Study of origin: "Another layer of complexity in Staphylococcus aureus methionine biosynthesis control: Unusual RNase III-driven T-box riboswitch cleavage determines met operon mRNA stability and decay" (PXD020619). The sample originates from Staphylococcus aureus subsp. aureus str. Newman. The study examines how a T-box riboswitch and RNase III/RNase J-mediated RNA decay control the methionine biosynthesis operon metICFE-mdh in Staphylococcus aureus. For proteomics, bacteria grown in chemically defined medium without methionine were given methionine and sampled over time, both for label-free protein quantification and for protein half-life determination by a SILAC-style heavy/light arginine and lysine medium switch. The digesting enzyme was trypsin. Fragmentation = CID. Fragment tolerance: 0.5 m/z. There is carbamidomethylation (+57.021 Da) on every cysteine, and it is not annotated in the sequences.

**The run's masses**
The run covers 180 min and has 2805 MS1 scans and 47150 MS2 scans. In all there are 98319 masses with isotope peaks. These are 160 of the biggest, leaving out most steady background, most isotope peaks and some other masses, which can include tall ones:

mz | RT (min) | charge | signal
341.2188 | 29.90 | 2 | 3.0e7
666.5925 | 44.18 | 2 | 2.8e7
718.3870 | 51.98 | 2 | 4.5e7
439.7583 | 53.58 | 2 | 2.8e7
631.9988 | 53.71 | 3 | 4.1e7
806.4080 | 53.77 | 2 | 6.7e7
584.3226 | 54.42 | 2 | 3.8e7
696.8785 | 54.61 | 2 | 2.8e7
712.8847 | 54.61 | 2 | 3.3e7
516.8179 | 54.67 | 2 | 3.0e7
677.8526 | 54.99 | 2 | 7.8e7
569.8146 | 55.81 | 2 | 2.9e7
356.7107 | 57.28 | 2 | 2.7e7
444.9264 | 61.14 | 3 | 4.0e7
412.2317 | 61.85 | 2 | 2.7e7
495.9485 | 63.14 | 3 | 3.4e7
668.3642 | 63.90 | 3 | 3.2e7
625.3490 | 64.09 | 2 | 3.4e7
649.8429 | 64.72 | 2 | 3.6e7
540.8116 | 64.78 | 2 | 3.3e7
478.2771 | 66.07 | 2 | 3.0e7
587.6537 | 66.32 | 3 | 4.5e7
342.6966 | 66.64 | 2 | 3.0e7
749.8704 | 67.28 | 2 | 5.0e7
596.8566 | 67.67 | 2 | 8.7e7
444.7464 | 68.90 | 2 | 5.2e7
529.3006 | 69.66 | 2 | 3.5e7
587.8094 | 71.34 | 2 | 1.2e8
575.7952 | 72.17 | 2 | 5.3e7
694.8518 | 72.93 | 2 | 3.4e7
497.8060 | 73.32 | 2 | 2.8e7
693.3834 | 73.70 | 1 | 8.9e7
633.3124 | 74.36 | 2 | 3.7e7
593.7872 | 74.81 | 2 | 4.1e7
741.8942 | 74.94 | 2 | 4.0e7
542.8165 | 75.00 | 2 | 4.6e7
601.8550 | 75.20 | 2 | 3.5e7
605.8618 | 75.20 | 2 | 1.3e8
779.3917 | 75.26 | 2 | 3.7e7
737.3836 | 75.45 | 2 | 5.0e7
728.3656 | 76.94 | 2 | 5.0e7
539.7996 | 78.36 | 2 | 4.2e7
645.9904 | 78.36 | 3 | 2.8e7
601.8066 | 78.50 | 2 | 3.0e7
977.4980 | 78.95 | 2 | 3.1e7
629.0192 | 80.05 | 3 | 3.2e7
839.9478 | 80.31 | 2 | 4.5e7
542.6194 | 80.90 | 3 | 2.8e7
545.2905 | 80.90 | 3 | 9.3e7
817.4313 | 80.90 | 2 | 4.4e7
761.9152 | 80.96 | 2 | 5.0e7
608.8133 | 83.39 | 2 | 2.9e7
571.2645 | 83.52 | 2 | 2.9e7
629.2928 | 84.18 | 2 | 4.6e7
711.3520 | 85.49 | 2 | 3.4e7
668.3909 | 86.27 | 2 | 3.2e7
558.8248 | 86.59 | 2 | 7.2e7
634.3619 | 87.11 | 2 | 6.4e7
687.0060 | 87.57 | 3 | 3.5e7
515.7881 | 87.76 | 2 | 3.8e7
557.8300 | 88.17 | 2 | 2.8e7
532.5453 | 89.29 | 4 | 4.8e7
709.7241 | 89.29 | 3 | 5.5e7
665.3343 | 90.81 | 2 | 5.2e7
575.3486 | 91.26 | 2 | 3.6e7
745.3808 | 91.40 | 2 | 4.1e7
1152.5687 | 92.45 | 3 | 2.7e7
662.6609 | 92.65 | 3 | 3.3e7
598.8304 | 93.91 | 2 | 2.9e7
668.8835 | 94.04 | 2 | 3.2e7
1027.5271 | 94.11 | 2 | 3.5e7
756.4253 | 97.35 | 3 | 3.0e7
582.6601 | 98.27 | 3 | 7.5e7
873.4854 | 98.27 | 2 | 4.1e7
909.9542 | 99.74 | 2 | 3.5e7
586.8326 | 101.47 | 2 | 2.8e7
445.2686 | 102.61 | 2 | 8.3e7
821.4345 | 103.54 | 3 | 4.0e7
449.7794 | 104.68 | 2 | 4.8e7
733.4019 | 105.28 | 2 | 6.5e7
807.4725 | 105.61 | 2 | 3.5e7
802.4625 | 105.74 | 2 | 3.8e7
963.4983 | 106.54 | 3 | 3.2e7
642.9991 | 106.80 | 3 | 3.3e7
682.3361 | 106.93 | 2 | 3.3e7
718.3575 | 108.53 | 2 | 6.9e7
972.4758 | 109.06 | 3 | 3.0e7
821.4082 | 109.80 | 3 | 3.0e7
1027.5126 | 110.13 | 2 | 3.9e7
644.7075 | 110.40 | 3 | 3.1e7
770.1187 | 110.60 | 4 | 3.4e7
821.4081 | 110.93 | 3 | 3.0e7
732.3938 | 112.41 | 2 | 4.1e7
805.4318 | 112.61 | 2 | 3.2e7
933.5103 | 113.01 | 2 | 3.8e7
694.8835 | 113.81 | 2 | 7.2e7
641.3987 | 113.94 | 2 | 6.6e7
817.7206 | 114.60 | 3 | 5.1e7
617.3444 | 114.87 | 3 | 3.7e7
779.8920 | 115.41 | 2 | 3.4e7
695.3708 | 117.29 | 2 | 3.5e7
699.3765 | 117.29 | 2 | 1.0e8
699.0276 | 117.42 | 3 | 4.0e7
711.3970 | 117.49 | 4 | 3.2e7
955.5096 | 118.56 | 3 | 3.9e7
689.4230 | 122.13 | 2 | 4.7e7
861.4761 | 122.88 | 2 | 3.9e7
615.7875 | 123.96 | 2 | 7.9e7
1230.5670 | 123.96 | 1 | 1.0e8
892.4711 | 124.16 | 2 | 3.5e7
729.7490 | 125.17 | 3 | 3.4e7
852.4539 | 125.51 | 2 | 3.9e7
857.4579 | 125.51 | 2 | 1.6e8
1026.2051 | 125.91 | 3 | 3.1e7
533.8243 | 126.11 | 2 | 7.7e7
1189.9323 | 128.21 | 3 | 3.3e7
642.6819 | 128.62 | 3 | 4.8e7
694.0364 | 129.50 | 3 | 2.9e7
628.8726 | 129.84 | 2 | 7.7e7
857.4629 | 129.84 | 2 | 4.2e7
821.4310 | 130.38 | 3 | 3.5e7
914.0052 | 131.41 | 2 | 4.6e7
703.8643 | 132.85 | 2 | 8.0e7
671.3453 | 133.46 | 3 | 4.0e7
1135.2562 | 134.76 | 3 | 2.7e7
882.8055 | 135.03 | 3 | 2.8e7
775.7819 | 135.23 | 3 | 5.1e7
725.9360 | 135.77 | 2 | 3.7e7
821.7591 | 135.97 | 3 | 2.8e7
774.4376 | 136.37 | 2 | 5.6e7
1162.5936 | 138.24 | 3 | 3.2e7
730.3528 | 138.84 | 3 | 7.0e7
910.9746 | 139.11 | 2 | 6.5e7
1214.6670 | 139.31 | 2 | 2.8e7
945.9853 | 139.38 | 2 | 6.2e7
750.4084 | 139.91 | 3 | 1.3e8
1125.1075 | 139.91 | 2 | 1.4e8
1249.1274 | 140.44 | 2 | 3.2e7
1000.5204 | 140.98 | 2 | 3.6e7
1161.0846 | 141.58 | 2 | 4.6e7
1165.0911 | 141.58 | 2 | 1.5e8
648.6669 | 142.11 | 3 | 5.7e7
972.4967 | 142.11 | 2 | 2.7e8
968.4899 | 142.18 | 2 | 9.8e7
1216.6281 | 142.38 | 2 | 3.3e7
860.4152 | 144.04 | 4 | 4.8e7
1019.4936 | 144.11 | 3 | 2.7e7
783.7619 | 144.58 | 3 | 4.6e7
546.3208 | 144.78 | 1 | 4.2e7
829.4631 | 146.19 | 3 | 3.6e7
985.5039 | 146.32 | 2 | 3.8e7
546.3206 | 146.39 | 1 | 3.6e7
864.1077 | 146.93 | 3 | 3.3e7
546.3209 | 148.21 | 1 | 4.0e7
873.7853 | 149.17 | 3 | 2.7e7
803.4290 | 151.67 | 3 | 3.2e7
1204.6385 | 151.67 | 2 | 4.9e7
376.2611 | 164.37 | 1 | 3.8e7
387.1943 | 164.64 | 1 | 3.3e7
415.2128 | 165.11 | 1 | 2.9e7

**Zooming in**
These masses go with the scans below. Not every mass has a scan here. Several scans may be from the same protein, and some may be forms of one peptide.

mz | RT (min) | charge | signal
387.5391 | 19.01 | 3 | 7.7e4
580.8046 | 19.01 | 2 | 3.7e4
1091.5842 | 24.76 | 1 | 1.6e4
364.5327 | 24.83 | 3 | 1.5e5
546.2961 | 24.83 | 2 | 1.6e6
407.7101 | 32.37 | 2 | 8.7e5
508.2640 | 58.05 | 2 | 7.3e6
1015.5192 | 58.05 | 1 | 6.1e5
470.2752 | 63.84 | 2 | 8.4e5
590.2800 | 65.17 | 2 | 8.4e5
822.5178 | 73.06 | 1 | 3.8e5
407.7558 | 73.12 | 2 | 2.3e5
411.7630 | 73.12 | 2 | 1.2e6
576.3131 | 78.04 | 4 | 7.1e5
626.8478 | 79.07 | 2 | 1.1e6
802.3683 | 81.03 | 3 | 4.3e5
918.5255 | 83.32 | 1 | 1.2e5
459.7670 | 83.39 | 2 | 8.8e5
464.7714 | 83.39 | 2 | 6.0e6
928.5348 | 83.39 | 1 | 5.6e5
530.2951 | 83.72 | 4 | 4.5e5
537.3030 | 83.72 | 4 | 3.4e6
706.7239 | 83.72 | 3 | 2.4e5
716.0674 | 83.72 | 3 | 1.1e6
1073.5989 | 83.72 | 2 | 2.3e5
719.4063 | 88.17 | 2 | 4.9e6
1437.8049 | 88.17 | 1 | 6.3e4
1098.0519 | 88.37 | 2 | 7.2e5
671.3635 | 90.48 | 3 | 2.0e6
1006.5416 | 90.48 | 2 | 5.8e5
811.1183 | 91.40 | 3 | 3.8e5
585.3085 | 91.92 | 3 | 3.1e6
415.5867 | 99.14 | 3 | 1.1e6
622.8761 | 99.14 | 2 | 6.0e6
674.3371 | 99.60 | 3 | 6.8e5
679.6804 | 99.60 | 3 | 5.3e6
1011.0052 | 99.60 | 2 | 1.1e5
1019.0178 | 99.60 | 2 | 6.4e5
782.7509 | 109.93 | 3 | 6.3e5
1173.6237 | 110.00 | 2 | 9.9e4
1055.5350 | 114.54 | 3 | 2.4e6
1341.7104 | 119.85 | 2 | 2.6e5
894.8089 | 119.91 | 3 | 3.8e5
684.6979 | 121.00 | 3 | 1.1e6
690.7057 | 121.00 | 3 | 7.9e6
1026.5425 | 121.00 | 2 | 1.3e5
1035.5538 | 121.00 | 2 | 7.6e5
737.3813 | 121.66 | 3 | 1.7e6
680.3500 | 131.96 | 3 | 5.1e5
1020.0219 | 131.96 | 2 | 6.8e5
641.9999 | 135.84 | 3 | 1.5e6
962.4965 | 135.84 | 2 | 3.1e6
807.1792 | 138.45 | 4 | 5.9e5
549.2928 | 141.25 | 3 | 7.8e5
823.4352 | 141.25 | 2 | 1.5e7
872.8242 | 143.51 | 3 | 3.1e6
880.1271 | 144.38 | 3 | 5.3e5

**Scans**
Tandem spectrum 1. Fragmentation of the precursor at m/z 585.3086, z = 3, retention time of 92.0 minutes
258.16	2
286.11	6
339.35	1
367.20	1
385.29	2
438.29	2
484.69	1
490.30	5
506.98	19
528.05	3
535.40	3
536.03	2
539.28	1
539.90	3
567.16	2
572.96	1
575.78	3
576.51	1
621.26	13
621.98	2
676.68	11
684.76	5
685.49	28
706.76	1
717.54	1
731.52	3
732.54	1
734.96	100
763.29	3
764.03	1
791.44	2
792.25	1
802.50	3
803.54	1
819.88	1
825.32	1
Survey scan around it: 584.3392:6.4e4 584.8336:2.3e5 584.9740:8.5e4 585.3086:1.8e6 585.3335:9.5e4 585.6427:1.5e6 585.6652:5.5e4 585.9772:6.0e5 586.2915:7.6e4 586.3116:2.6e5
Sequence: DGIVQYEGELDTLK(+8.01)R(+10.01) [99%]
Protein: Translation initiation factor IF-2 (infB, A6QGG8)
Marked peaks:
286.11,b3
385.29,b4
528.05,y13 3+
535.40,y4
539.90,y9 2+
621.26,y10 2+
685.49,y11 2+
734.96,y12 2+
791.44,y13 2+

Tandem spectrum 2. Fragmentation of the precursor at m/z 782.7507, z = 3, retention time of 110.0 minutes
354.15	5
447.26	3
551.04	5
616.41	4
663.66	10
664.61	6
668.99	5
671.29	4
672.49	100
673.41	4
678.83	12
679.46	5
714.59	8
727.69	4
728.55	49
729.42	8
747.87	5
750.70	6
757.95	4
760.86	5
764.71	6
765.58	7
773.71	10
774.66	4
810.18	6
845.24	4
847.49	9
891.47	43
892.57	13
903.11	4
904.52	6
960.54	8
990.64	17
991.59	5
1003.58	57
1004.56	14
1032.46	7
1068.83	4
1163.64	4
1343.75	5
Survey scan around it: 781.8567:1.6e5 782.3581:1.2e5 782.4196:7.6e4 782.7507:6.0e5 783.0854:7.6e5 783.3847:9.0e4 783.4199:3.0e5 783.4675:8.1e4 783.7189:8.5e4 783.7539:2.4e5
Sequence: K(+8.01)SYFEALGVPAGQVYPIAYEK(+8.01) [99%]
Protein: Uncharacterized protein (NWMN_1746, A0A0H3KHB9)
Marked peaks:
447.26,y3
663.66,y12-H2O 2+
672.49,y12 2+
678.83,b13 2+
728.55,y6 or b14 2+
750.70,y14 2+
810.18,b15 2+
847.49,b7
891.47,y7
892.57,y7 iso1
904.52,b8
990.64,y8
991.59,y8 iso1
1003.58,b9
1004.56,b9 iso1
1343.75,y12

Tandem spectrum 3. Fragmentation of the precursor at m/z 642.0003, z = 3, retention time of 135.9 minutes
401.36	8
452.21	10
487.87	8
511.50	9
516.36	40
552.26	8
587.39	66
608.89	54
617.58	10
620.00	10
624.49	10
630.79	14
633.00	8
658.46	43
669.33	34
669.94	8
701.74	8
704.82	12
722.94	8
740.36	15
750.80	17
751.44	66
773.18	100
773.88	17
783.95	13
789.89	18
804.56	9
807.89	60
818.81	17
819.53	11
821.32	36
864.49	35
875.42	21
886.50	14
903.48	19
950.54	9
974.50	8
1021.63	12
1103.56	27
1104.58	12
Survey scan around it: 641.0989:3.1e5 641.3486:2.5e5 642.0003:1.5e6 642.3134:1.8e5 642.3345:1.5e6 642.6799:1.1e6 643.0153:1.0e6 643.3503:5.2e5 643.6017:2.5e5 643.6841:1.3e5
Sequence: VFDNSQLVAEYAADIIR [99%]
Protein: Uncharacterized protein (NWMN_1746, A0A0H3KHB9)
Marked peaks:
401.36,y3
452.21,b8 2+
487.87,b9 2+
511.50,y9 2+
516.36,y4
552.26,b10 2+
587.39,y5
617.58,y11 2+
658.46,y6
669.33,b12 2+
704.82,b13 2+
818.81,b15 2+
821.32,y7
875.42,b16 2+
886.50,b8-NH3
903.48,b8
950.54,y8
974.50,b9
1021.63,y9
1103.56,b10
1104.58,b10 iso1

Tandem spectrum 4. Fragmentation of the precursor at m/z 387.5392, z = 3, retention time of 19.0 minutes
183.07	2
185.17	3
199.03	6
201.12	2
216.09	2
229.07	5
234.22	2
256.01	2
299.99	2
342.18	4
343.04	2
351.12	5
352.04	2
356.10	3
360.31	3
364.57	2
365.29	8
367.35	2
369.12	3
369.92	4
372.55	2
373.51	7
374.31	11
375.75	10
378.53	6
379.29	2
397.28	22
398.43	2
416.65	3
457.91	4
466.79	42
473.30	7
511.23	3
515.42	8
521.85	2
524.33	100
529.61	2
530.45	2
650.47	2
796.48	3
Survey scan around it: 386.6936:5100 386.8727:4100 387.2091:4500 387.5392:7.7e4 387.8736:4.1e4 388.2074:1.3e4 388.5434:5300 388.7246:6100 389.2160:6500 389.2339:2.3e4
Sequence: IDK(+8.01)PTSNPDR(+10.01) [99%]
Protein: Translation initiation factor IF-2 (infB, A6QGG8)
Marked peaks:
185.17,y1
201.12,a2
229.07,b2
365.29,b3
397.28,y3
398.43,y3 iso1
457.91,y8-H2O 2+
466.79,y8 2+
511.23,y4
515.42,y9-H2O 2+
524.33,y9 2+
796.48,y7

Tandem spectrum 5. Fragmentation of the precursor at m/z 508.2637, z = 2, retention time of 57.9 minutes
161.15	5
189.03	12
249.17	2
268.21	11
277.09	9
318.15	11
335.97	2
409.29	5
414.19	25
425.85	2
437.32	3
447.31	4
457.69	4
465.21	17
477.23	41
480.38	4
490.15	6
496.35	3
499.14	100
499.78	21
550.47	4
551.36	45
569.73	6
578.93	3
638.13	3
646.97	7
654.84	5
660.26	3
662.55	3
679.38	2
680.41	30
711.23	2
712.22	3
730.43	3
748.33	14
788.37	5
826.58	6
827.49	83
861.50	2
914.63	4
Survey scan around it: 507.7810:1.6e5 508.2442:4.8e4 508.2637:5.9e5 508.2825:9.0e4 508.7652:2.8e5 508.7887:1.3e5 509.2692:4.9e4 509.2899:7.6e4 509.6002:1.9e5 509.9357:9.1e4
Sequence: TSFEPADLK(+8.01) [99%]
Protein: Uncharacterized protein (NWMN_1746, A0A0H3KHB9)
Marked peaks:
161.15,a2
189.03,b2
268.21,y2
318.15,b3-H2O
414.19,y7 2+
447.31,b4-H2O
457.69,y8 2+
465.21,b4
499.14,precursor-H2O 2+
551.36,y5
680.41,y6
730.43,b7-H2O
748.33,b7
827.49,y7
861.50,b8
914.63,y8

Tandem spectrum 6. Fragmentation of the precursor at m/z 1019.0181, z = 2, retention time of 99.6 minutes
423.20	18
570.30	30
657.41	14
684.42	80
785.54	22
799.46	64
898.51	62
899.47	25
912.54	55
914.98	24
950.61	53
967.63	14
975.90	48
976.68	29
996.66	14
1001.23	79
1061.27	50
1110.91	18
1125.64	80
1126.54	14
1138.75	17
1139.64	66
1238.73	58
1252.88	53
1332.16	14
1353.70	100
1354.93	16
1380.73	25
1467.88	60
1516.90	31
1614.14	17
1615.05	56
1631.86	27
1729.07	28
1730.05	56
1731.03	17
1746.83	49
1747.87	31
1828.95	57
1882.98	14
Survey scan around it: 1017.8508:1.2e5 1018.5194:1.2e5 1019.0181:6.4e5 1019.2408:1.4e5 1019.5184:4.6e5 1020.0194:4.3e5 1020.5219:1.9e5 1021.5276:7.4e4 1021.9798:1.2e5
Sequence: HAVDFSQINILDYDDK(+8.01)K(+8.01) [99%]
Protein: Uncharacterized protein (NWMN_1746, A0A0H3KHB9)
Marked peaks:
423.20,b4
570.30,b5
657.41,b6
684.42,y5
785.54,b7
799.46,y6
898.51,b8
899.47,b8 iso1
912.54,y7
914.98,y15 2+
950.61,y16 2+
1125.64,b10
1126.54,b10 iso1
1139.64,y9
1238.73,b11
1252.88,y10
1353.70,b12
1380.73,y11
1467.88,y12
1516.90,b13
1615.05,y13
1631.86,b14
1730.05,y14
1731.03,y14 iso1
1746.83,b15
1747.87,b15 iso1
1828.95,y15
1882.98,b16

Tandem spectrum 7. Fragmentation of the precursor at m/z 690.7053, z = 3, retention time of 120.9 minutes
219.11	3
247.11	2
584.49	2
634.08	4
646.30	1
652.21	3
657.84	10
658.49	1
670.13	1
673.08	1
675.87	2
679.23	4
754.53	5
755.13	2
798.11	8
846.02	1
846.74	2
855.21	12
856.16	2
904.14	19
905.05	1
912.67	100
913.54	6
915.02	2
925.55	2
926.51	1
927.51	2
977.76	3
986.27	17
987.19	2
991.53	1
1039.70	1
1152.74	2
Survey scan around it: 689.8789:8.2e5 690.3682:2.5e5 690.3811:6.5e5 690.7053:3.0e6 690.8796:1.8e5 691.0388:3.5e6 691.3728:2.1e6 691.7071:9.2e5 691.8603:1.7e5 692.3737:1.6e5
Sequence: VFDNSQLVAEYAADIIR(+10.01)K(+8.01) [90%]
Protein: Uncharacterized protein (NWMN_1746, A0A0H3KHB9)
Marked peaks:
219.11,a2
247.11,b2
584.49,y10 2+
657.84,y17 3+
754.53,y13 2+
798.11,y14 2+
855.21,y15 2+
912.67,y16 2+
986.27,y17 2+

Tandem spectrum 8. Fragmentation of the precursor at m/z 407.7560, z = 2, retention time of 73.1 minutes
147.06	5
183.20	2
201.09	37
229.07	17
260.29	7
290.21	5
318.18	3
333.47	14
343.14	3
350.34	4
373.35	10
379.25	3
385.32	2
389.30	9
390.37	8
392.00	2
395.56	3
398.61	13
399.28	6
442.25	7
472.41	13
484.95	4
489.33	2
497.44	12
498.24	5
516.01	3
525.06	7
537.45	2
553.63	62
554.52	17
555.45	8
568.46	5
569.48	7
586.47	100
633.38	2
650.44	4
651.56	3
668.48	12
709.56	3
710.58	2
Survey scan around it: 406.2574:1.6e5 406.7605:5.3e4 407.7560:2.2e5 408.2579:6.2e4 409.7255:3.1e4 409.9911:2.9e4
Sequence: DLNVIIK [99%]
Protein: Translation initiation factor IF-2 (infB, A6QGG8)
Marked peaks:
147.06,y1
201.09,a2
229.07,b2
260.29,y2
343.14,b3
350.34,y6 2+
373.35,y3
398.61,precursor-H2O 2+
442.25,b4
472.41,y4
537.45,b5-H2O
568.46,y5-H2O
569.48,y5-NH3
586.47,y5
650.44,b6-H2O
668.48,b6

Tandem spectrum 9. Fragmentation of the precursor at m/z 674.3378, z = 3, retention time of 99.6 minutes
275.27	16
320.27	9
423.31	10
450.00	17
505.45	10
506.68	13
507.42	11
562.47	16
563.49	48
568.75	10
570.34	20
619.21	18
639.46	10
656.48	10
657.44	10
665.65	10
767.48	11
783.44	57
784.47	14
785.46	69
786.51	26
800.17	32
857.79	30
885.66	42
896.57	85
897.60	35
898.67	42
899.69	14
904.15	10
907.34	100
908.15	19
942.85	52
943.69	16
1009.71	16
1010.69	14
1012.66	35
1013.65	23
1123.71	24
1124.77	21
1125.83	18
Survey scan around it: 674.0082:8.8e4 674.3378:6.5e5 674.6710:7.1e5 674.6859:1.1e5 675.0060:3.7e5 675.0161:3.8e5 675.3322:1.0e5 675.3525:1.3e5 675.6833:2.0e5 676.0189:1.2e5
Compared with scan 6, this peptide measures about 16.03 Da lighter. Recurring here: scan 6's b4, b5, b6, b7 and b8. Moved by the same mass, divided by the ion's charge: that scan's y6 to 783.44, y7 to 896.57, y9 to 1123.71, y15 2+ to 907.34, y16 2+ to 942.85.
Sequence: HAVDFSQINILDYDDKK [99%]
Protein: Uncharacterized protein (NWMN_1746, A0A0H3KHB9)
Marked peaks:
275.27,y2
423.31,b4
450.00,b8 2+
505.45,y4 or y8 2+
562.47,y9 2+
563.49,b10 2+
570.34,b5
619.21,y10 2+
639.46,b6-H2O
657.44,b6
767.48,b7-H2O
783.44,y6
784.47,y6 iso1
785.46,b7
786.51,b7 iso1
800.17,y13 2+
857.79,y14 2+
896.57,y7
897.60,y7 iso1
898.67,b8
899.69,b8 iso1
907.34,y15 2+
942.85,y16 2+
1009.71,y8
1012.66,b9
1013.65,b9 iso1
1123.71,y9
1124.77,y9 iso1

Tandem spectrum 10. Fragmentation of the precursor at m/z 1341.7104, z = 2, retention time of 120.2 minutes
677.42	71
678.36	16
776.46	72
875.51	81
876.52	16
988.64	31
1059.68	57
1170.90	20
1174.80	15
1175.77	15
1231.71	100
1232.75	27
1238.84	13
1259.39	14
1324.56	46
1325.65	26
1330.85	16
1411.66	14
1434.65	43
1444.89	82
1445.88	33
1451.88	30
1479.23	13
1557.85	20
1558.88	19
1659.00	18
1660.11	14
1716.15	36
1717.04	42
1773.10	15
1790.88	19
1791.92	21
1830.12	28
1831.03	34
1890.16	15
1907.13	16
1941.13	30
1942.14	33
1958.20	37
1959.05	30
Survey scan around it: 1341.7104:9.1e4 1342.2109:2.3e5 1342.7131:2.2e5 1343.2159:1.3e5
Sequence: GPSASLLVQNGTLNVGDAIVVGNTYGR(+10.01) [99%]
Protein: Translation initiation factor IF-2 (infB, A6QGG8)
Marked peaks:
677.42,y6
678.36,y6 iso1
776.46,y7
875.51,y8
876.52,y8 iso1
988.64,y9
1059.68,y10
1174.80,y11
1231.71,y12
1232.75,y12 iso1
1238.84,b13
1330.85,y13
1444.89,y14
1445.88,y14 iso1
1451.88,b15
1557.85,y15
1558.88,y15 iso1
1659.00,y16
1660.11,y16 iso1
1716.15,y17
1717.04,y17 iso1
1830.12,y18
1831.03,y18 iso1
1890.16,b20-NH3
1907.13,b20
1941.13,y19-NH3
1942.14,y19-NH3 iso1
1958.20,y19
1959.05,y19 iso1

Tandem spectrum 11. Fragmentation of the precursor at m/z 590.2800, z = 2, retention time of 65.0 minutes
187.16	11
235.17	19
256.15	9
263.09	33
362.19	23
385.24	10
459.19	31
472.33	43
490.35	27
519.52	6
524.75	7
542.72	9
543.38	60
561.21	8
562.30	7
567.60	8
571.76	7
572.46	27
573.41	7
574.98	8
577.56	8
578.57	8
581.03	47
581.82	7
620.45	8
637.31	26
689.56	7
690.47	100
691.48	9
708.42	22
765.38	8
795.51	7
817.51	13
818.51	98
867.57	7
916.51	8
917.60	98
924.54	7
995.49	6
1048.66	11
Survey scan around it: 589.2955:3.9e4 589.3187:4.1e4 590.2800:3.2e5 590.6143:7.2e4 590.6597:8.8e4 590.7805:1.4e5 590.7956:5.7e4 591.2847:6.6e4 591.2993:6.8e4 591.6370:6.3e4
Sequence: MMVQFASEAR(+10.01) [99%]
Protein: N5-carboxyaminoimidazole ribonucleotide mutase (purE, A0A0H3K7Y1)
Marked peaks:
235.17,a2
256.15,y2
263.09,b2
362.19,b3
385.24,y3
459.19,y8 2+
472.33,y4
490.35,b4
524.75,y9 2+
543.38,y5
581.03,precursor-H2O 2+
637.31,b5
690.47,y6
691.48,y6 iso1
708.42,b6
795.51,b7
818.51,y7
917.60,y8
924.54,b8
995.49,b9
1048.66,y9

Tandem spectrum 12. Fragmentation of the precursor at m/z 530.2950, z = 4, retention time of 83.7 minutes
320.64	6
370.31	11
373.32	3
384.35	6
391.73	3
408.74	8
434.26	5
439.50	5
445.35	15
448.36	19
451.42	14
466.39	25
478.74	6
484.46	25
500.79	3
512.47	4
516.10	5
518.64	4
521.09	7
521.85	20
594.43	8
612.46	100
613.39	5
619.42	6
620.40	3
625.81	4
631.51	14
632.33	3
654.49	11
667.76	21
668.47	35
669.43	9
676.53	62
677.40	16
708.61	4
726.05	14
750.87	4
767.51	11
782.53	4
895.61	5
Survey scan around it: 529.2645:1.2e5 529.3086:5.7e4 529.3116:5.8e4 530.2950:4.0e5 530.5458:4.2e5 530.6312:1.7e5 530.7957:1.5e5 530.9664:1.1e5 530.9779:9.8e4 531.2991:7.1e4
Sequence: IIRDGIVQYEGELDTLKR [99%]
Protein: Translation initiation factor IF-2 (infB, A6QGG8)
Marked peaks:
373.32,y6 2+
384.35,b7 2+
408.74,y10 3+
448.36,b8 2+
451.42,y11 3+
466.39,y8 2+
484.46,y12 3+
594.43,b10 2+
612.46,y10 2+
631.51,y16 3+
668.47,b6
669.43,b6 iso1
676.53,y11 2+
726.05,y12 2+
767.51,b7
782.53,y13 2+
895.61,b8

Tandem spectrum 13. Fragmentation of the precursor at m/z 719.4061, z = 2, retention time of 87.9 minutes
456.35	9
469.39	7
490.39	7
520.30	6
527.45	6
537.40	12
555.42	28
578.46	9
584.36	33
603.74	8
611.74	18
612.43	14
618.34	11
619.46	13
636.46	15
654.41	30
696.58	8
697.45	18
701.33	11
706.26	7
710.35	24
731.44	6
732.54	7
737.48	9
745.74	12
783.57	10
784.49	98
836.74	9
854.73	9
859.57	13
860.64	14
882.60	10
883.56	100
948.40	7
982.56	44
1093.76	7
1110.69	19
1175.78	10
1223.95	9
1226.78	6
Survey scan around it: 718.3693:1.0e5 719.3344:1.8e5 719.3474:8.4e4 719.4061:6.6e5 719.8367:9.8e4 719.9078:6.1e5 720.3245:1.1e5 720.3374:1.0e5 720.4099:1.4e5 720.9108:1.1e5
Sequence: LTLQVVSIDEQGK(+8.01) [99%]
Protein: Uncharacterized protein (NWMN_1746, A0A0H3KHB9)
Marked peaks:
456.35,b4
469.39,y4
527.45,a5
537.40,b5-H2O
555.42,b5
584.36,y5
612.43,y11 2+
636.46,b6-H2O
654.41,b6
697.45,y6
710.35,precursor-H2O 2+
784.49,y7
854.73,b8
883.56,y8
982.56,y9
1093.76,y10-NH3
1110.69,y10
1226.78,b11

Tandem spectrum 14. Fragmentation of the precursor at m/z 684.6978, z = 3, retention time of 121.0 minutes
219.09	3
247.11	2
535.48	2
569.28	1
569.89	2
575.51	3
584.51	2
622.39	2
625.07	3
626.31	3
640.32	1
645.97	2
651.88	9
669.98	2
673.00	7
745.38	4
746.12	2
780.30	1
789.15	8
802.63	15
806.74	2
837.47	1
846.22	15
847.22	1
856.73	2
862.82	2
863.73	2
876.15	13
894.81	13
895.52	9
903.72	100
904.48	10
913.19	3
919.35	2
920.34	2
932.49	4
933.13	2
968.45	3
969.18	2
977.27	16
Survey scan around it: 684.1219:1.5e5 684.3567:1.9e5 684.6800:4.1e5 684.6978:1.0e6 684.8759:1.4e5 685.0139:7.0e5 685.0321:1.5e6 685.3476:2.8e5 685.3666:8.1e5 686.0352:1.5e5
Against scan 7, the neutral mass is about 18.02 Da lighter. The peaks in common include scan 7's b2. Shifted by that mass, divided by the ion's charge: that scan's y10 2+ to 575.51, y13 2+ to 745.38, y14 2+ to 789.15, y15 2+ to 846.22, y16 2+ to 903.72.
Sequence: VFDNSQLVAEYAADIIRK [90%]
Protein: Uncharacterized protein (NWMN_1746, A0A0H3KHB9)
Marked peaks:
219.09,a2
247.11,b2
575.51,y10 2+
651.88,y17 3+
745.38,y13 2+
789.15,y14 2+
846.22,y15 2+
894.81,y16-H2O 2+ or y16-NH3 2+
903.72,y16 2+
932.49,y8-NH3
977.27,y17 2+

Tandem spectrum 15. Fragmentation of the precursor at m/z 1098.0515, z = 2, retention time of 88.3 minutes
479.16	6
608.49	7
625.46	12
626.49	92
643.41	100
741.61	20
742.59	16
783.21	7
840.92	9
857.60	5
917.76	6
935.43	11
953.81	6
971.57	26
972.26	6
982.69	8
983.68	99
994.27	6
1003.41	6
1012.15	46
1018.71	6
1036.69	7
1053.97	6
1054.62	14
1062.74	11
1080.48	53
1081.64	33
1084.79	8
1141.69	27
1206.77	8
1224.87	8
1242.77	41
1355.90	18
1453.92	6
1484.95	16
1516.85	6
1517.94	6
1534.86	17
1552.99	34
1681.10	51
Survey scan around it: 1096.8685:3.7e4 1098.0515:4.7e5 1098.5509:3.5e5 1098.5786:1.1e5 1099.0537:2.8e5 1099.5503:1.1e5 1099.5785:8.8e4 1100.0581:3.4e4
Sequence: TAGPSTPVEITGINDVPQAGDR [99%]
Protein: Translation initiation factor IF-2 (infB, A6QGG8)
Marked peaks:
625.46,y6-H2O
626.49,y6-NH3
643.41,y6
742.59,y7
857.60,y8
935.43,y18 2+
953.81,b10
971.57,y9
983.68,y19 2+
1003.41,y20-H2O 2+
1012.15,y20 2+
1036.69,b11-H2O
1054.62,b11
1084.79,y10
1141.69,y11
1206.77,b13-H2O
1224.87,b13
1242.77,y12
1355.90,y13
1453.92,b15
1484.95,y14
1534.86,b16-H2O
1552.99,b16
1681.10,y16

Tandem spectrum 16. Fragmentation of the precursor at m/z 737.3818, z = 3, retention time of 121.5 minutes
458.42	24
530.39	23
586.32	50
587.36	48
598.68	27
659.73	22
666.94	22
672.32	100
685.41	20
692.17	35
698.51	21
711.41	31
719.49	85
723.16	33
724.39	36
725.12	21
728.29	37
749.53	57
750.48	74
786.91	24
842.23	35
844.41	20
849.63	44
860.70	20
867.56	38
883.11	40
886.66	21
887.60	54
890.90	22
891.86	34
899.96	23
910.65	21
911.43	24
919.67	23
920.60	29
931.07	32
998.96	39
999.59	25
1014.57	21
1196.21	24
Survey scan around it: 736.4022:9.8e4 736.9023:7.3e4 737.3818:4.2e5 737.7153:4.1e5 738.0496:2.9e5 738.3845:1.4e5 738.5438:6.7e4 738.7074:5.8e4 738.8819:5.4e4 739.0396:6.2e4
Relative to scan 2, this peptide measures about 136.11 Da lighter. The peaks in common include scan 2's y7, y12 2+ and y14 2+. Moved by the same mass: that scan's b7 to 711.41 (b6 here), b9 to 867.56 (b8 here).
Sequence: SYFEALGVPAGQVYPIAYEK(+8.01) [55%]; none of these [45%]
Protein: Uncharacterized protein (NWMN_1746, A0A0H3KHB9), if the peptide is right
Marked peaks:
672.32,y12 2+
711.41,b6
728.29,y6
750.48,y14 2+
867.56,b8
891.86,y7

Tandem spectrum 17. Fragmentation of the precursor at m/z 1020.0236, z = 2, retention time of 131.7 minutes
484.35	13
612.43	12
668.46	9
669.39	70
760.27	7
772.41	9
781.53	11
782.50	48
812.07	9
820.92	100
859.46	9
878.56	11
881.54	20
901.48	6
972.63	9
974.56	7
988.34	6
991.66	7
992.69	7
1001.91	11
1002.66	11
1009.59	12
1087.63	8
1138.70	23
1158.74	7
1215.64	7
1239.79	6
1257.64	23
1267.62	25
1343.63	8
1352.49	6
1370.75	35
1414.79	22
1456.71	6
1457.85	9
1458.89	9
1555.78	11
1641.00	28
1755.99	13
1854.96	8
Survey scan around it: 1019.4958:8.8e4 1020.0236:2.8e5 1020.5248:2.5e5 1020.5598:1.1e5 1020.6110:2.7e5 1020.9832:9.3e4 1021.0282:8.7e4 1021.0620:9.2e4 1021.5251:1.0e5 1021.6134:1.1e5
Sequence: GLLDPEFEEQVIGQAEVR(+10.01) [99%]
Protein: Translation initiation factor IF-2 (infB, A6QGG8)
Marked peaks:
484.35,y4
612.43,y5
669.39,y6
772.41,b7
782.50,y7
812.07,y14-H2O 2+
820.92,y14 2+
878.56,y15 2+
881.54,y8
901.48,b8
992.69,y9-NH3
1009.59,y9
1138.70,y10
1158.74,b10
1239.79,b11-H2O
1257.64,b11
1267.62,y11
1370.75,b12
1414.79,y12
1555.78,b14
1641.00,y14
1755.99,y15 or b16
1854.96,b17

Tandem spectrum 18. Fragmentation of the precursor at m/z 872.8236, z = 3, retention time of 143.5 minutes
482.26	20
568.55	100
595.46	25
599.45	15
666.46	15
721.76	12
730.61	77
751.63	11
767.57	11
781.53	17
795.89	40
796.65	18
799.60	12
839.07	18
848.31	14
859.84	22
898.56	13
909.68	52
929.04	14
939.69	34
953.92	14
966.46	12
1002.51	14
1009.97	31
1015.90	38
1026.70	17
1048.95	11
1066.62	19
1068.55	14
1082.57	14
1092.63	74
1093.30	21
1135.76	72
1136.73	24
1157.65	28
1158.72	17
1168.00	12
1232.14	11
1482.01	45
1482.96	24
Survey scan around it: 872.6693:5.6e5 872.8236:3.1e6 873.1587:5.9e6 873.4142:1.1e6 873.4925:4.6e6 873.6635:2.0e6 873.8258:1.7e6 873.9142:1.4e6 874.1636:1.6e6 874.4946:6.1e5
Sequence: GIDSLLSIVQMPGGIPVATTAIGAAGAK(+8.01) [45%]; GLDSLLSIVQMPGGIPVATTAIGAAGAK(+8.01) [45%]
The sequence fits with Ile and with Leu.
Protein: N5-carboxyaminoimidazole ribonucleotide mutase (purE, A0A0H3K7Y1)
Marked peaks (first sequence):
482.26,y6
568.55,y13 2+
595.46,y7
599.45,b6
666.46,y8
721.76,y17-H2O 2+
730.61,y17 2+
767.57,y9
795.89,y18 2+
799.60,b8
898.56,b9
909.68,y20 2+
939.69,y11
966.46,y21 2+
1009.97,y22 2+
1026.70,b10
1068.55,b22 2+
1135.76,y13
1136.73,y13 iso1
1157.65,b11
1158.72,b11 iso1
1168.00,b25 2+
1232.14,b27 2+
1482.01,b15
1482.96,b15 iso1

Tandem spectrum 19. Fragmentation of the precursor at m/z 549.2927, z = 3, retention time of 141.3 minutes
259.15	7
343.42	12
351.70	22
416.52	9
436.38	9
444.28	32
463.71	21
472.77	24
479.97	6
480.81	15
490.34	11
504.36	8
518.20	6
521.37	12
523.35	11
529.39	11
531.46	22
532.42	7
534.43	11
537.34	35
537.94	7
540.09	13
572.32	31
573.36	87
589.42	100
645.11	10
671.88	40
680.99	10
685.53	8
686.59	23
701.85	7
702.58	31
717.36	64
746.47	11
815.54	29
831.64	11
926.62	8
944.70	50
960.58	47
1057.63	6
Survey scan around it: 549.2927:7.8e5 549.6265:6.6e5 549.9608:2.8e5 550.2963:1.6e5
Sequence: VIYNVIEEIESAMK(+8.01) [99%]
Protein: Translation initiation factor IF-2 (infB, A6QGG8)
Marked peaks:
416.52,b7 2+
444.28,y4
472.77,y8 2+
480.81,b8 2+
490.34,b4
529.39,y9 2+
537.34,b9 2+
573.36,y5
589.42,b5
671.88,b12-H2O 2+
680.99,b12 2+
685.53,b6-NH3
686.59,y6
702.58,b6
717.36,y12 2+
746.47,b13 2+
815.54,y7
831.64,b7
926.62,y8-H2O
944.70,y8
960.58,b8
1057.63,y9

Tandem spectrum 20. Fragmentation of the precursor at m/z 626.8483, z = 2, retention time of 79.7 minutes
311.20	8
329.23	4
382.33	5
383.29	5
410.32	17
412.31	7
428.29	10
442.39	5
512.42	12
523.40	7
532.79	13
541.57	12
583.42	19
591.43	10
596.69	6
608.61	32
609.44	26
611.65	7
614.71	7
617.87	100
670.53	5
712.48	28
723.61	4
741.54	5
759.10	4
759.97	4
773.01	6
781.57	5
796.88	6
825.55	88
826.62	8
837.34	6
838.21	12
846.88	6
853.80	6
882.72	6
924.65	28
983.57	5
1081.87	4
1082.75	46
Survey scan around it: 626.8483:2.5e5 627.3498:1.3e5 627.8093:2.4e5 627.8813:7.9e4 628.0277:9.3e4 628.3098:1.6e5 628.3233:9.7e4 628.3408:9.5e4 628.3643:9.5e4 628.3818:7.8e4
Sequence: AVGTVIEAELDK(+8.01) [99%]
Protein: Translation initiation factor IF-2 (infB, A6QGG8)
Marked peaks:
311.20,b4-H2O
329.23,b4
383.29,y3
410.32,b5-H2O
428.29,b5
512.42,y4
523.40,b6-H2O
541.57,b6
583.42,y5
591.43,y11 2+
617.87,precursor-H2O 2+
670.53,b7
712.48,y6
723.61,b8-H2O
741.54,b8
825.55,y7
826.62,y7 iso1
924.65,y8
983.57,b10
1082.75,y10

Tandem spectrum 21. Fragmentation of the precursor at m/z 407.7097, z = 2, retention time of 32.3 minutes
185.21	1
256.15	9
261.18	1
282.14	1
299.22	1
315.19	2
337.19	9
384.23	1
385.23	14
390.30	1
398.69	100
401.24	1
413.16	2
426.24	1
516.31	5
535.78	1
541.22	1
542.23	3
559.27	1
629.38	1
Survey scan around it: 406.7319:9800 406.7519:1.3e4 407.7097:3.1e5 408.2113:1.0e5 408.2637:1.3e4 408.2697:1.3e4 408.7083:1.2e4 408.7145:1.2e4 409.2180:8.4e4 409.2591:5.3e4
Sequence: QGLMEAR(+10.01) [99%]
Protein: Uncharacterized protein (NWMN_1746, A0A0H3KHB9)
Marked peaks:
185.21,y1
256.15,y2
385.23,y3
398.69,precursor-H2O 2+
413.16,b4-NH3
516.31,y4
542.23,b5-NH3
559.27,b5

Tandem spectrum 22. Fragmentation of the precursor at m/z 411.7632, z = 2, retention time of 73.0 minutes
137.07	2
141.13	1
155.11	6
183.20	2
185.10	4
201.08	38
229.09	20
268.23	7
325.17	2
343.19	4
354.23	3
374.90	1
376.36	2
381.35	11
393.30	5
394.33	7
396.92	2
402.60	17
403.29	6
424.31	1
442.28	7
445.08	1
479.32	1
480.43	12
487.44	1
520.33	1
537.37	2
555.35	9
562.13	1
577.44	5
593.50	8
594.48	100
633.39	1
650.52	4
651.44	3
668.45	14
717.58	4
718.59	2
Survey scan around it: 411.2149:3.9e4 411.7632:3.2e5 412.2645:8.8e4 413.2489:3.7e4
Against scan 8, this peptide measures about 8.01 Da heavier. Recurring here: that scan's b2, b3, b4 and b6. Shifted by that mass: scan 8's y1 to 155.11, y2 to 268.23, y3 to 381.35, y4 to 480.43, y5 to 594.48.
Sequence: DLNVIIK(+8.01) [99%]
Protein: Translation initiation factor IF-2 (infB, A6QGG8)
Marked peaks:
137.07,y1-H2O
155.11,y1
201.08,a2
229.09,b2
268.23,y2
343.19,b3
354.23,y6 2+
381.35,y3
402.60,precursor-H2O 2+
424.31,b4-H2O
442.28,b4
480.43,y4
537.37,b5-H2O
555.35,b5
577.44,y5-NH3
594.48,y5
650.52,b6-H2O
668.45,b6

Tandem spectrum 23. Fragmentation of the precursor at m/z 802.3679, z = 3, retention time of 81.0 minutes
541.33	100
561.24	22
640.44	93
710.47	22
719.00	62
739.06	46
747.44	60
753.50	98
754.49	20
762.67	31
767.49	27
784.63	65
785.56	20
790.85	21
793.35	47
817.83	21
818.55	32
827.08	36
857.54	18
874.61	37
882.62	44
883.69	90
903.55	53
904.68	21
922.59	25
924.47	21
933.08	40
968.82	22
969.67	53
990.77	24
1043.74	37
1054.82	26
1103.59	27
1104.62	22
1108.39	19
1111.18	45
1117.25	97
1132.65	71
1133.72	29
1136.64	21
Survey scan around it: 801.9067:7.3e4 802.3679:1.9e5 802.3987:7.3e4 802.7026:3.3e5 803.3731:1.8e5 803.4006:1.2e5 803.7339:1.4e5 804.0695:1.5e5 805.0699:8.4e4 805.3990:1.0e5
Sequence: TAFENSEHGYGNESELVDQIR(+10.01) [99%]
Protein: Uncharacterized protein (NWMN_0755, A0A0H3KBL5)
Marked peaks:
541.33,y4
640.44,y5
719.00,b13 2+
753.50,y6
754.49,y6 iso1
762.67,b14 2+
827.08,b15 2+
882.62,y7
883.69,b16 2+
933.08,b17 2+
969.67,y8
990.77,b18 2+
1043.74,y18 2+
1054.82,b19 2+
1111.18,b20 2+
1117.25,y19 2+
1136.64,b10

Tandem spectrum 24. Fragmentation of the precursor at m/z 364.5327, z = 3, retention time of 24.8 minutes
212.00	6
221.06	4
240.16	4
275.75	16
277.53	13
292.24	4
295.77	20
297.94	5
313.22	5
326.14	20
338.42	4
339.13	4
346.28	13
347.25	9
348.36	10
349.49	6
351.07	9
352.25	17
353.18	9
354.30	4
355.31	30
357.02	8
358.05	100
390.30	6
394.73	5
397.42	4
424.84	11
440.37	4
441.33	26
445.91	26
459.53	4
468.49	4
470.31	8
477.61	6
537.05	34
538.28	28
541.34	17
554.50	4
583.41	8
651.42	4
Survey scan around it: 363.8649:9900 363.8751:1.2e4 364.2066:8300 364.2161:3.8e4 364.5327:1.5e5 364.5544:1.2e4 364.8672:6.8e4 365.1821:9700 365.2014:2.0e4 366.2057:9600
Sequence: HEASIIQQR(+10.01) [98%]
Protein: Translation initiation factor IF-2 (infB, A6QGG8)
Marked peaks:
277.53,y4 2+
313.22,y2
326.14,b6 2+
390.30,b7 2+
441.33,y3
554.50,y4
651.42,b6

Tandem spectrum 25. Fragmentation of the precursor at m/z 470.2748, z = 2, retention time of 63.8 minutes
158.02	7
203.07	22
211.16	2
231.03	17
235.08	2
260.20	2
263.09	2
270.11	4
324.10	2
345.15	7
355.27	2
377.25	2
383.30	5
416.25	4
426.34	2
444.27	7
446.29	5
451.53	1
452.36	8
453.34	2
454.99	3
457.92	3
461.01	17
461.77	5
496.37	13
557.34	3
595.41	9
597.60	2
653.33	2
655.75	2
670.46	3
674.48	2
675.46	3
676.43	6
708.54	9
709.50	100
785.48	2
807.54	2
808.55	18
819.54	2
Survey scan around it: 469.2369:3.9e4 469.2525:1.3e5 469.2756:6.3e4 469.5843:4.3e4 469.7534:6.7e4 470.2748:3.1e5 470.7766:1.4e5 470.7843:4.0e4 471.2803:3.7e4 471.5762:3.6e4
Sequence: MVNVILDK(+8.01) [99%]
Protein: Uncharacterized protein (NWMN_1746, A0A0H3KHB9)
Marked peaks:
203.07,a2
231.03,b2
270.11,y2
345.15,b3
383.30,y3
416.25,a4
444.27,b4
461.01,precursor-H2O 2+
496.37,y4
557.34,b5
595.41,y5
670.46,b6
709.50,y6
785.48,b7
808.55,y7

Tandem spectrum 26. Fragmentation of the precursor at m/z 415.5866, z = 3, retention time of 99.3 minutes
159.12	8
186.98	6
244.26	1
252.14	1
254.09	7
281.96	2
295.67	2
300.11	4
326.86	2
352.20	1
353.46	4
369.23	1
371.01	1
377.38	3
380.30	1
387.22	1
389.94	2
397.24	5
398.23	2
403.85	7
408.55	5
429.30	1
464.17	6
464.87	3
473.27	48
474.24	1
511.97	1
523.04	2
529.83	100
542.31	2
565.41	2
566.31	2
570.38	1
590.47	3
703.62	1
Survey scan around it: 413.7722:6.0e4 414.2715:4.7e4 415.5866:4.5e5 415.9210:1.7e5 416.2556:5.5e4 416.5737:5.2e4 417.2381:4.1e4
Sequence: DAIELIADK(+8.01)IK(+8.01) [99%]
Protein: Uncharacterized protein (NWMN_1746, A0A0H3KHB9)
Marked peaks:
159.12,a2
186.98,b2
295.67,y5 2+
300.11,b3
377.38,y10 3+
473.27,y8 2+
529.83,y9 2+
590.47,y5

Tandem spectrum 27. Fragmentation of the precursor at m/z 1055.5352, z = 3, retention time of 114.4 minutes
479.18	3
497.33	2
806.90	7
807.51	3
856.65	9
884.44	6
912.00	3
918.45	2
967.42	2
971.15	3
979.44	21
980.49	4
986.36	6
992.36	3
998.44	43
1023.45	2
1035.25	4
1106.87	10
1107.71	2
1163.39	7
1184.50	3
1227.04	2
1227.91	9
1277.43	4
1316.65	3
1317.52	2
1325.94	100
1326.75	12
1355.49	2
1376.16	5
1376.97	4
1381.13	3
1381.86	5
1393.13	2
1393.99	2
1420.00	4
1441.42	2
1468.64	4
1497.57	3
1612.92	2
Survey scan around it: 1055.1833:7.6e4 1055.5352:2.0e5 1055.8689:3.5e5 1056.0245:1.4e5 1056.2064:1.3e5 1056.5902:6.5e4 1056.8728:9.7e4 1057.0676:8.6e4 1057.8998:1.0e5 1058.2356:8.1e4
Sequence: TAGPSTPVEITGINDVPQAGDR(+10.01)FVVFSDEK(+8.01) [90%]
Protein: Translation initiation factor IF-2 (infB, A6QGG8)
Marked peaks:
806.90,y14 2+
856.65,y15 2+
884.44,y24 3+
971.15,y17 2+
979.44,y27 3+
998.44,y28 3+
1106.87,y20 2+
1163.39,y21 2+
1227.91,y22 2+
1277.43,y23 2+
1316.65,y11
1317.52,y11 iso1
1325.94,y24 2+
1376.16,y25 2+
1420.00,y26 2+
1468.64,y27 2+

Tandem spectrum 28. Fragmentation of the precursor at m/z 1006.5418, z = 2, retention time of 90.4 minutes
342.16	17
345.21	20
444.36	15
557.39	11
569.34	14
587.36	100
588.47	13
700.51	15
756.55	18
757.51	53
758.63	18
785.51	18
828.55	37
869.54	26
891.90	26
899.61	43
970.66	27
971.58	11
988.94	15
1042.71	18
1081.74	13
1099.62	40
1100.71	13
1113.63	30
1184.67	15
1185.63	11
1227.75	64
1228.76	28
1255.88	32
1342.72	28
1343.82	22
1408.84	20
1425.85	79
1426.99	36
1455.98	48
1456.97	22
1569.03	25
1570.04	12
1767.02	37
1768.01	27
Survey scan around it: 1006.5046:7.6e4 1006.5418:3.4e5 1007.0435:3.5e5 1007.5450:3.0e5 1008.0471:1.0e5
Relative to scan 25, the neutral mass is about 1072.53 Da heavier. Recurring here: that scan's b3, b4, b5 and b7. Moved by the same mass: that scan's y2 to 1342.72 (y13 here), y3 to 1455.98 (y14 here), y4 to 1569.03 (y15 here).
Sequence: MVNVILDKEAAAGLPEDVK [99%]
Protein: Uncharacterized protein (NWMN_1746, A0A0H3KHB9)
Marked peaks:
345.21,b3
444.36,b4
557.39,b5
569.34,y5-H2O
587.36,y5
588.47,y5 iso1
700.51,y6
757.51,y7
758.63,y7 iso1
785.51,b7
828.55,y8
891.90,y17 2+
899.61,y9
970.66,y10
971.58,y10 iso1
1042.71,b9
1081.74,y11-H2O
1099.62,y11
1100.71,y11 iso1
1113.63,b10
1184.67,b11
1185.63,b11 iso1
1227.75,y12
1228.76,y12 iso1
1255.88,b12
1342.72,y13
1343.82,y13 iso1
1408.84,b14-NH3
1425.85,b14
1426.99,b14 iso1
1455.98,y14
1456.97,y14 iso1
1569.03,y15
1570.04,y15 iso1
1767.02,b17
1768.01,b17 iso1

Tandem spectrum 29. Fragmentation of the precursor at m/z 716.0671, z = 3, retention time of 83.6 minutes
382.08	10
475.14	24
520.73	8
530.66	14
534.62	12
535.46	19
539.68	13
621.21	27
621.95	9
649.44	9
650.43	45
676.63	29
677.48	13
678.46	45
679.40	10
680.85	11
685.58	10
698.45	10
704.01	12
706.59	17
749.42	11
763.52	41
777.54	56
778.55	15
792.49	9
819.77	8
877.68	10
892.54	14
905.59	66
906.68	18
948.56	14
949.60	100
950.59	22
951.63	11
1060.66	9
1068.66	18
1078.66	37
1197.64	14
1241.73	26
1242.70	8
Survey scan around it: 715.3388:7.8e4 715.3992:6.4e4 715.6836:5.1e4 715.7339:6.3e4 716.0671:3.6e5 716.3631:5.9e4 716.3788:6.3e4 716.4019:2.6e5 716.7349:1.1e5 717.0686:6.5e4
Compared with scan 1, this peptide measures about 392.28 Da heavier. Shared peaks include scan 1's y4 and y11 2+. Shifted by that mass: that scan's b3 to 678.46 (b6 here), b4 to 777.54 (b7 here).
Sequence: IIR(+10.01)DGIVQYEGELDTLK(+8.01)R(+10.01) [99%]
Protein: Translation initiation factor IF-2 (infB, A6QGG8)
Marked peaks:
535.46,y4
650.43,y5
678.46,b6
679.40,b6 iso1
685.58,y11 2+
763.52,y6
777.54,b7
778.55,b7 iso1
877.68,y15 2+
892.54,y7
905.59,b8
906.68,b8 iso1
949.60,y8
950.59,y8 iso1
1060.66,y9-H2O
1068.66,b9
1078.66,y9
1197.64,b10
1241.73,y10
1242.70,y10 iso1

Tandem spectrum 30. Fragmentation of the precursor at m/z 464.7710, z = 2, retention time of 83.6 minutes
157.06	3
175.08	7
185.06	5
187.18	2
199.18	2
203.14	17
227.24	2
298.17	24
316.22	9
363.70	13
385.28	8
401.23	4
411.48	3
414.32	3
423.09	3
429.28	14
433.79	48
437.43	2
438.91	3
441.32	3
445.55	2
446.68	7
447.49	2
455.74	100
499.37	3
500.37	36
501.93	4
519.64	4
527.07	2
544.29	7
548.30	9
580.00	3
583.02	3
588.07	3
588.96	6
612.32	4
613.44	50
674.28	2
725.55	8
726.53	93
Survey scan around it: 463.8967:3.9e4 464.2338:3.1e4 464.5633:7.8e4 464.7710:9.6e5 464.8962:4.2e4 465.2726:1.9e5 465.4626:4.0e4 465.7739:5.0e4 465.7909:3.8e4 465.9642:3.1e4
Sequence: TTLLDSIR(+10.01) [99%]
Protein: Translation initiation factor IF-2 (infB, A6QGG8)
Marked peaks:
175.08,a2
203.14,b2
298.17,b3-H2O or y2
316.22,b3
363.70,y6 2+
385.28,y3
414.32,y7 2+
429.28,b4
455.74,precursor-H2O 2+
500.37,y4
544.29,b5
613.44,y5
726.53,y6

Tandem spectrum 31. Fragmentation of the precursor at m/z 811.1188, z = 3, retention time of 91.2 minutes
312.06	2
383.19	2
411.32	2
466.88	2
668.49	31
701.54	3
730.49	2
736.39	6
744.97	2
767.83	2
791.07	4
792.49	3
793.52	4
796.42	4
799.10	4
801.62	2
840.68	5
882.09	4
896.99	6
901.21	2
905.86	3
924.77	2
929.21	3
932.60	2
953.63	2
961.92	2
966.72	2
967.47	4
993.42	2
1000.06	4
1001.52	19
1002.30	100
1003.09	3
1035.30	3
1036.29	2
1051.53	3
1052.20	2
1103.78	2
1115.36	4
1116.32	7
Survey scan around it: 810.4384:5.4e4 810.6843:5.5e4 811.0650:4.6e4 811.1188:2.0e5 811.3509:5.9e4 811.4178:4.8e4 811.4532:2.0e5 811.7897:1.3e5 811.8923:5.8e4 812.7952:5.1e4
Sequence: EAEVPIIVAVNK(+8.01)IDK(+8.01)PTSNPDR(+10.01) [90%]
Protein: Translation initiation factor IF-2 (infB, A6QGG8)
Marked peaks:
668.49,y18 3+
701.54,y19 3+
791.07,y14 2+
796.42,y7
840.68,y15 2+
896.99,y16 2+
932.60,y8
1002.30,y18 2+
1051.53,y19 2+
1116.32,y20 2+

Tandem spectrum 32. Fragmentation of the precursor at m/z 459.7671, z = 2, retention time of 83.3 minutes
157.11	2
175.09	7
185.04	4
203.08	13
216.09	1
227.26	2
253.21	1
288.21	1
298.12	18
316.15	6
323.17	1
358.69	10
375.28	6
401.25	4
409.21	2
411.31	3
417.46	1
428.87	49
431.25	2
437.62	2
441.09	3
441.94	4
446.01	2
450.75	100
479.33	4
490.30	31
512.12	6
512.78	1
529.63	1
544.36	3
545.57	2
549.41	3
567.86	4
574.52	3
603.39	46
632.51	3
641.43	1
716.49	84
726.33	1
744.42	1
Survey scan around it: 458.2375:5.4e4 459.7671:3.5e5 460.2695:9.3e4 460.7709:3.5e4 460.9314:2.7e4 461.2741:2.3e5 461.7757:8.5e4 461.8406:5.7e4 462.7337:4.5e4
Relative to scan 30, the neutral mass is about 10.01 Da lighter. The peaks in common include that scan's b2, b3 and b5. Shifted by that mass, divided by the ion's charge: that scan's y3 to 375.28, y4 to 490.30, y5 to 603.39, y6 to 716.49, y6 2+ to 358.69.
Sequence: TTLLDSIR [99%]
Protein: Translation initiation factor IF-2 (infB, A6QGG8)
Marked peaks:
157.11,y1-H2O
185.04,b2-H2O
203.08,b2
298.12,b3-H2O
316.15,b3
358.69,y6 2+
375.28,y3
411.31,b4-H2O
450.75,precursor-H2O 2+
490.30,y4
544.36,b5
603.39,y5
716.49,y6
744.42,b7

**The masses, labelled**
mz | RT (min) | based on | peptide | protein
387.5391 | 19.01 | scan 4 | IDK(+8.01)PTSNPDR(+10.01) | infB
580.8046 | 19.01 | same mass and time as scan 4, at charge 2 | IDK(+8.01)PTSNPDR(+10.01) | infB
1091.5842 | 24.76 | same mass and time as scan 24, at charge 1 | HEASIIQQR(+10.01) | infB
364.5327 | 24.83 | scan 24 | HEASIIQQR(+10.01) | infB
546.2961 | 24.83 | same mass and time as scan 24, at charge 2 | HEASIIQQR(+10.01) | infB
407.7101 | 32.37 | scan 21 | QGLMEAR(+10.01) | Uncharacterized protein (A0A0H3KHB9)
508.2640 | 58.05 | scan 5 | TSFEPADLK(+8.01) | Uncharacterized protein (A0A0H3KHB9)
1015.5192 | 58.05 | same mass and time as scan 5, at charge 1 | TSFEPADLK(+8.01) | Uncharacterized protein (A0A0H3KHB9)
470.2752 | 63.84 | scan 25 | MVNVILDK(+8.01) | Uncharacterized protein (A0A0H3KHB9)
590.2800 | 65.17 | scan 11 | MMVQFASEAR(+10.01) | purE
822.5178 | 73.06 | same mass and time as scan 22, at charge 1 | DLNVIIK(+8.01) | infB
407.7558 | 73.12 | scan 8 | DLNVIIK | infB
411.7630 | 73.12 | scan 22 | DLNVIIK(+8.01) | infB
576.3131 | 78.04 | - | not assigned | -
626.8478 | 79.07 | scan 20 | AVGTVIEAELDK(+8.01) | infB
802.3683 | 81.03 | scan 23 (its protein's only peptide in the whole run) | TAFENSEHGYGNESELVDQIR(+10.01) | Uncharacterized protein (A0A0H3KBL5) (rests on one peptide)
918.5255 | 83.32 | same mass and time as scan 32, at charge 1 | TTLLDSIR | infB
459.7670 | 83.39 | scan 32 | TTLLDSIR | infB
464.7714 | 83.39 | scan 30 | TTLLDSIR(+10.01) | infB
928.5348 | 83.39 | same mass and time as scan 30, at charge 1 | TTLLDSIR(+10.01) | infB
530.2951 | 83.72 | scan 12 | IIRDGIVQYEGELDTLKR | infB
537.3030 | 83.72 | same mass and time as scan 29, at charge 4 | IIR(+10.01)DGIVQYEGELDTLK(+8.01)R(+10.01) | infB
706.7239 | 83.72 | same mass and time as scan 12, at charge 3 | IIRDGIVQYEGELDTLKR | infB
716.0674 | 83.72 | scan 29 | IIR(+10.01)DGIVQYEGELDTLK(+8.01)R(+10.01) | infB
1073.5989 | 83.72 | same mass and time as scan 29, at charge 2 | IIR(+10.01)DGIVQYEGELDTLK(+8.01)R(+10.01) | infB
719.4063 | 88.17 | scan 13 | LTLQVVSIDEQGK(+8.01) | Uncharacterized protein (A0A0H3KHB9)
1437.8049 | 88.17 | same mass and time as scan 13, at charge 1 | LTLQVVSIDEQGK(+8.01) | Uncharacterized protein (A0A0H3KHB9)
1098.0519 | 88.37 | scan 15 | TAGPSTPVEITGINDVPQAGDR | infB
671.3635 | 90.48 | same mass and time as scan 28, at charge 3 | MVNVILDKEAAAGLPEDVK | Uncharacterized protein (A0A0H3KHB9)
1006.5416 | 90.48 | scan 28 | MVNVILDKEAAAGLPEDVK | Uncharacterized protein (A0A0H3KHB9)
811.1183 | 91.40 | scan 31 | EAEVPIIVAVNK(+8.01)IDK(+8.01)PTSNPDR(+10.01) | infB
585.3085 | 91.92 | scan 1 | DGIVQYEGELDTLK(+8.01)R(+10.01) | infB
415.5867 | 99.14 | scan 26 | DAIELIADK(+8.01)IK(+8.01) | Uncharacterized protein (A0A0H3KHB9)
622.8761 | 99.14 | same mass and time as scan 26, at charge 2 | DAIELIADK(+8.01)IK(+8.01) | Uncharacterized protein (A0A0H3KHB9)
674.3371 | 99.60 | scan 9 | HAVDFSQINILDYDDKK | Uncharacterized protein (A0A0H3KHB9)
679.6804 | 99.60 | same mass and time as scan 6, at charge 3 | HAVDFSQINILDYDDK(+8.01)K(+8.01) | Uncharacterized protein (A0A0H3KHB9)
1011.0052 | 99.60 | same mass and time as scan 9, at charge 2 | HAVDFSQINILDYDDKK | Uncharacterized protein (A0A0H3KHB9)
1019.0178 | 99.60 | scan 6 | HAVDFSQINILDYDDK(+8.01)K(+8.01) | Uncharacterized protein (A0A0H3KHB9)
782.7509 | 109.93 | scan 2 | K(+8.01)SYFEALGVPAGQVYPIAYEK(+8.01) | Uncharacterized protein (A0A0H3KHB9)
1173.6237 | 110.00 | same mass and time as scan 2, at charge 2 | K(+8.01)SYFEALGVPAGQVYPIAYEK(+8.01) | Uncharacterized protein (A0A0H3KHB9)
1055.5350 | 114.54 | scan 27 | TAGPSTPVEITGINDVPQAGDR(+10.01)FVVFSDEK(+8.01) | infB
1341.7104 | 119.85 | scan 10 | GPSASLLVQNGTLNVGDAIVVGNTYGR(+10.01) | infB
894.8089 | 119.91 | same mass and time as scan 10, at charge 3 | GPSASLLVQNGTLNVGDAIVVGNTYGR(+10.01) | infB
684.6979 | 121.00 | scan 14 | VFDNSQLVAEYAADIIRK | Uncharacterized protein (A0A0H3KHB9)
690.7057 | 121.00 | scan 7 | VFDNSQLVAEYAADIIR(+10.01)K(+8.01) | Uncharacterized protein (A0A0H3KHB9)
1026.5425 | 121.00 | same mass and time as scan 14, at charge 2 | VFDNSQLVAEYAADIIRK | Uncharacterized protein (A0A0H3KHB9)
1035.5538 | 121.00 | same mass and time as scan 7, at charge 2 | VFDNSQLVAEYAADIIR(+10.01)K(+8.01) | Uncharacterized protein (A0A0H3KHB9)
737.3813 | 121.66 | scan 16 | SYFEALGVPAGQVYPIAYEK(+8.01) (uncertain) | Uncharacterized protein (A0A0H3KHB9), if the peptide is right
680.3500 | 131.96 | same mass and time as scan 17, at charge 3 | GLLDPEFEEQVIGQAEVR(+10.01) | infB
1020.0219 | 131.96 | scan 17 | GLLDPEFEEQVIGQAEVR(+10.01) | infB
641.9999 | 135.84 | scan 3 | VFDNSQLVAEYAADIIR | Uncharacterized protein (A0A0H3KHB9)
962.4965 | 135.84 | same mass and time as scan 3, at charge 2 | VFDNSQLVAEYAADIIR | Uncharacterized protein (A0A0H3KHB9)
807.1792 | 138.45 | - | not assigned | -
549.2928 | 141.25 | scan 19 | VIYNVIEEIESAMK(+8.01) | infB
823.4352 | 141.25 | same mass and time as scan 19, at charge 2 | VIYNVIEEIESAMK(+8.01) | infB
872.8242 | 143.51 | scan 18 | GIDSLLSIVQMPGGIPVATTAIGAAGAK(+8.01) (I or L uncertain) | purE
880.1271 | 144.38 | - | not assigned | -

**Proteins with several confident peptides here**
- Scans 1, 4, 8, 10, 12, 15, 17, 19, 20, 22, 24, 27, 29, 30, 31 and 32: 13 peptides of Translation initiation factor IF-2 (infB, A6QGG8). These scans cover residues 223-230, 306-327, 383-394, 397-423, 437-466, 476-484, 506-512, 588-619 and 648-665 of its 705 residues.
- Scans 2, 3, 5, 6, 7, 9, 13, 14, 21, 25, 26 and 28: 10 peptides of Uncharacterized protein (NWMN_1746, A0A0H3KHB9). These scans cover residues 7-24, 56-103, 111-123, 130-136, 161-169 and 173-191 of its 199 residues. Scan 16 may belong here too.
- Scans 11 and 18: 2 peptides of N5-carboxyaminoimidazole ribonucleotide mutase (purE, A0A0H3K7Y1). These scans cover residues 43-52 and 93-120 of its 160 residues.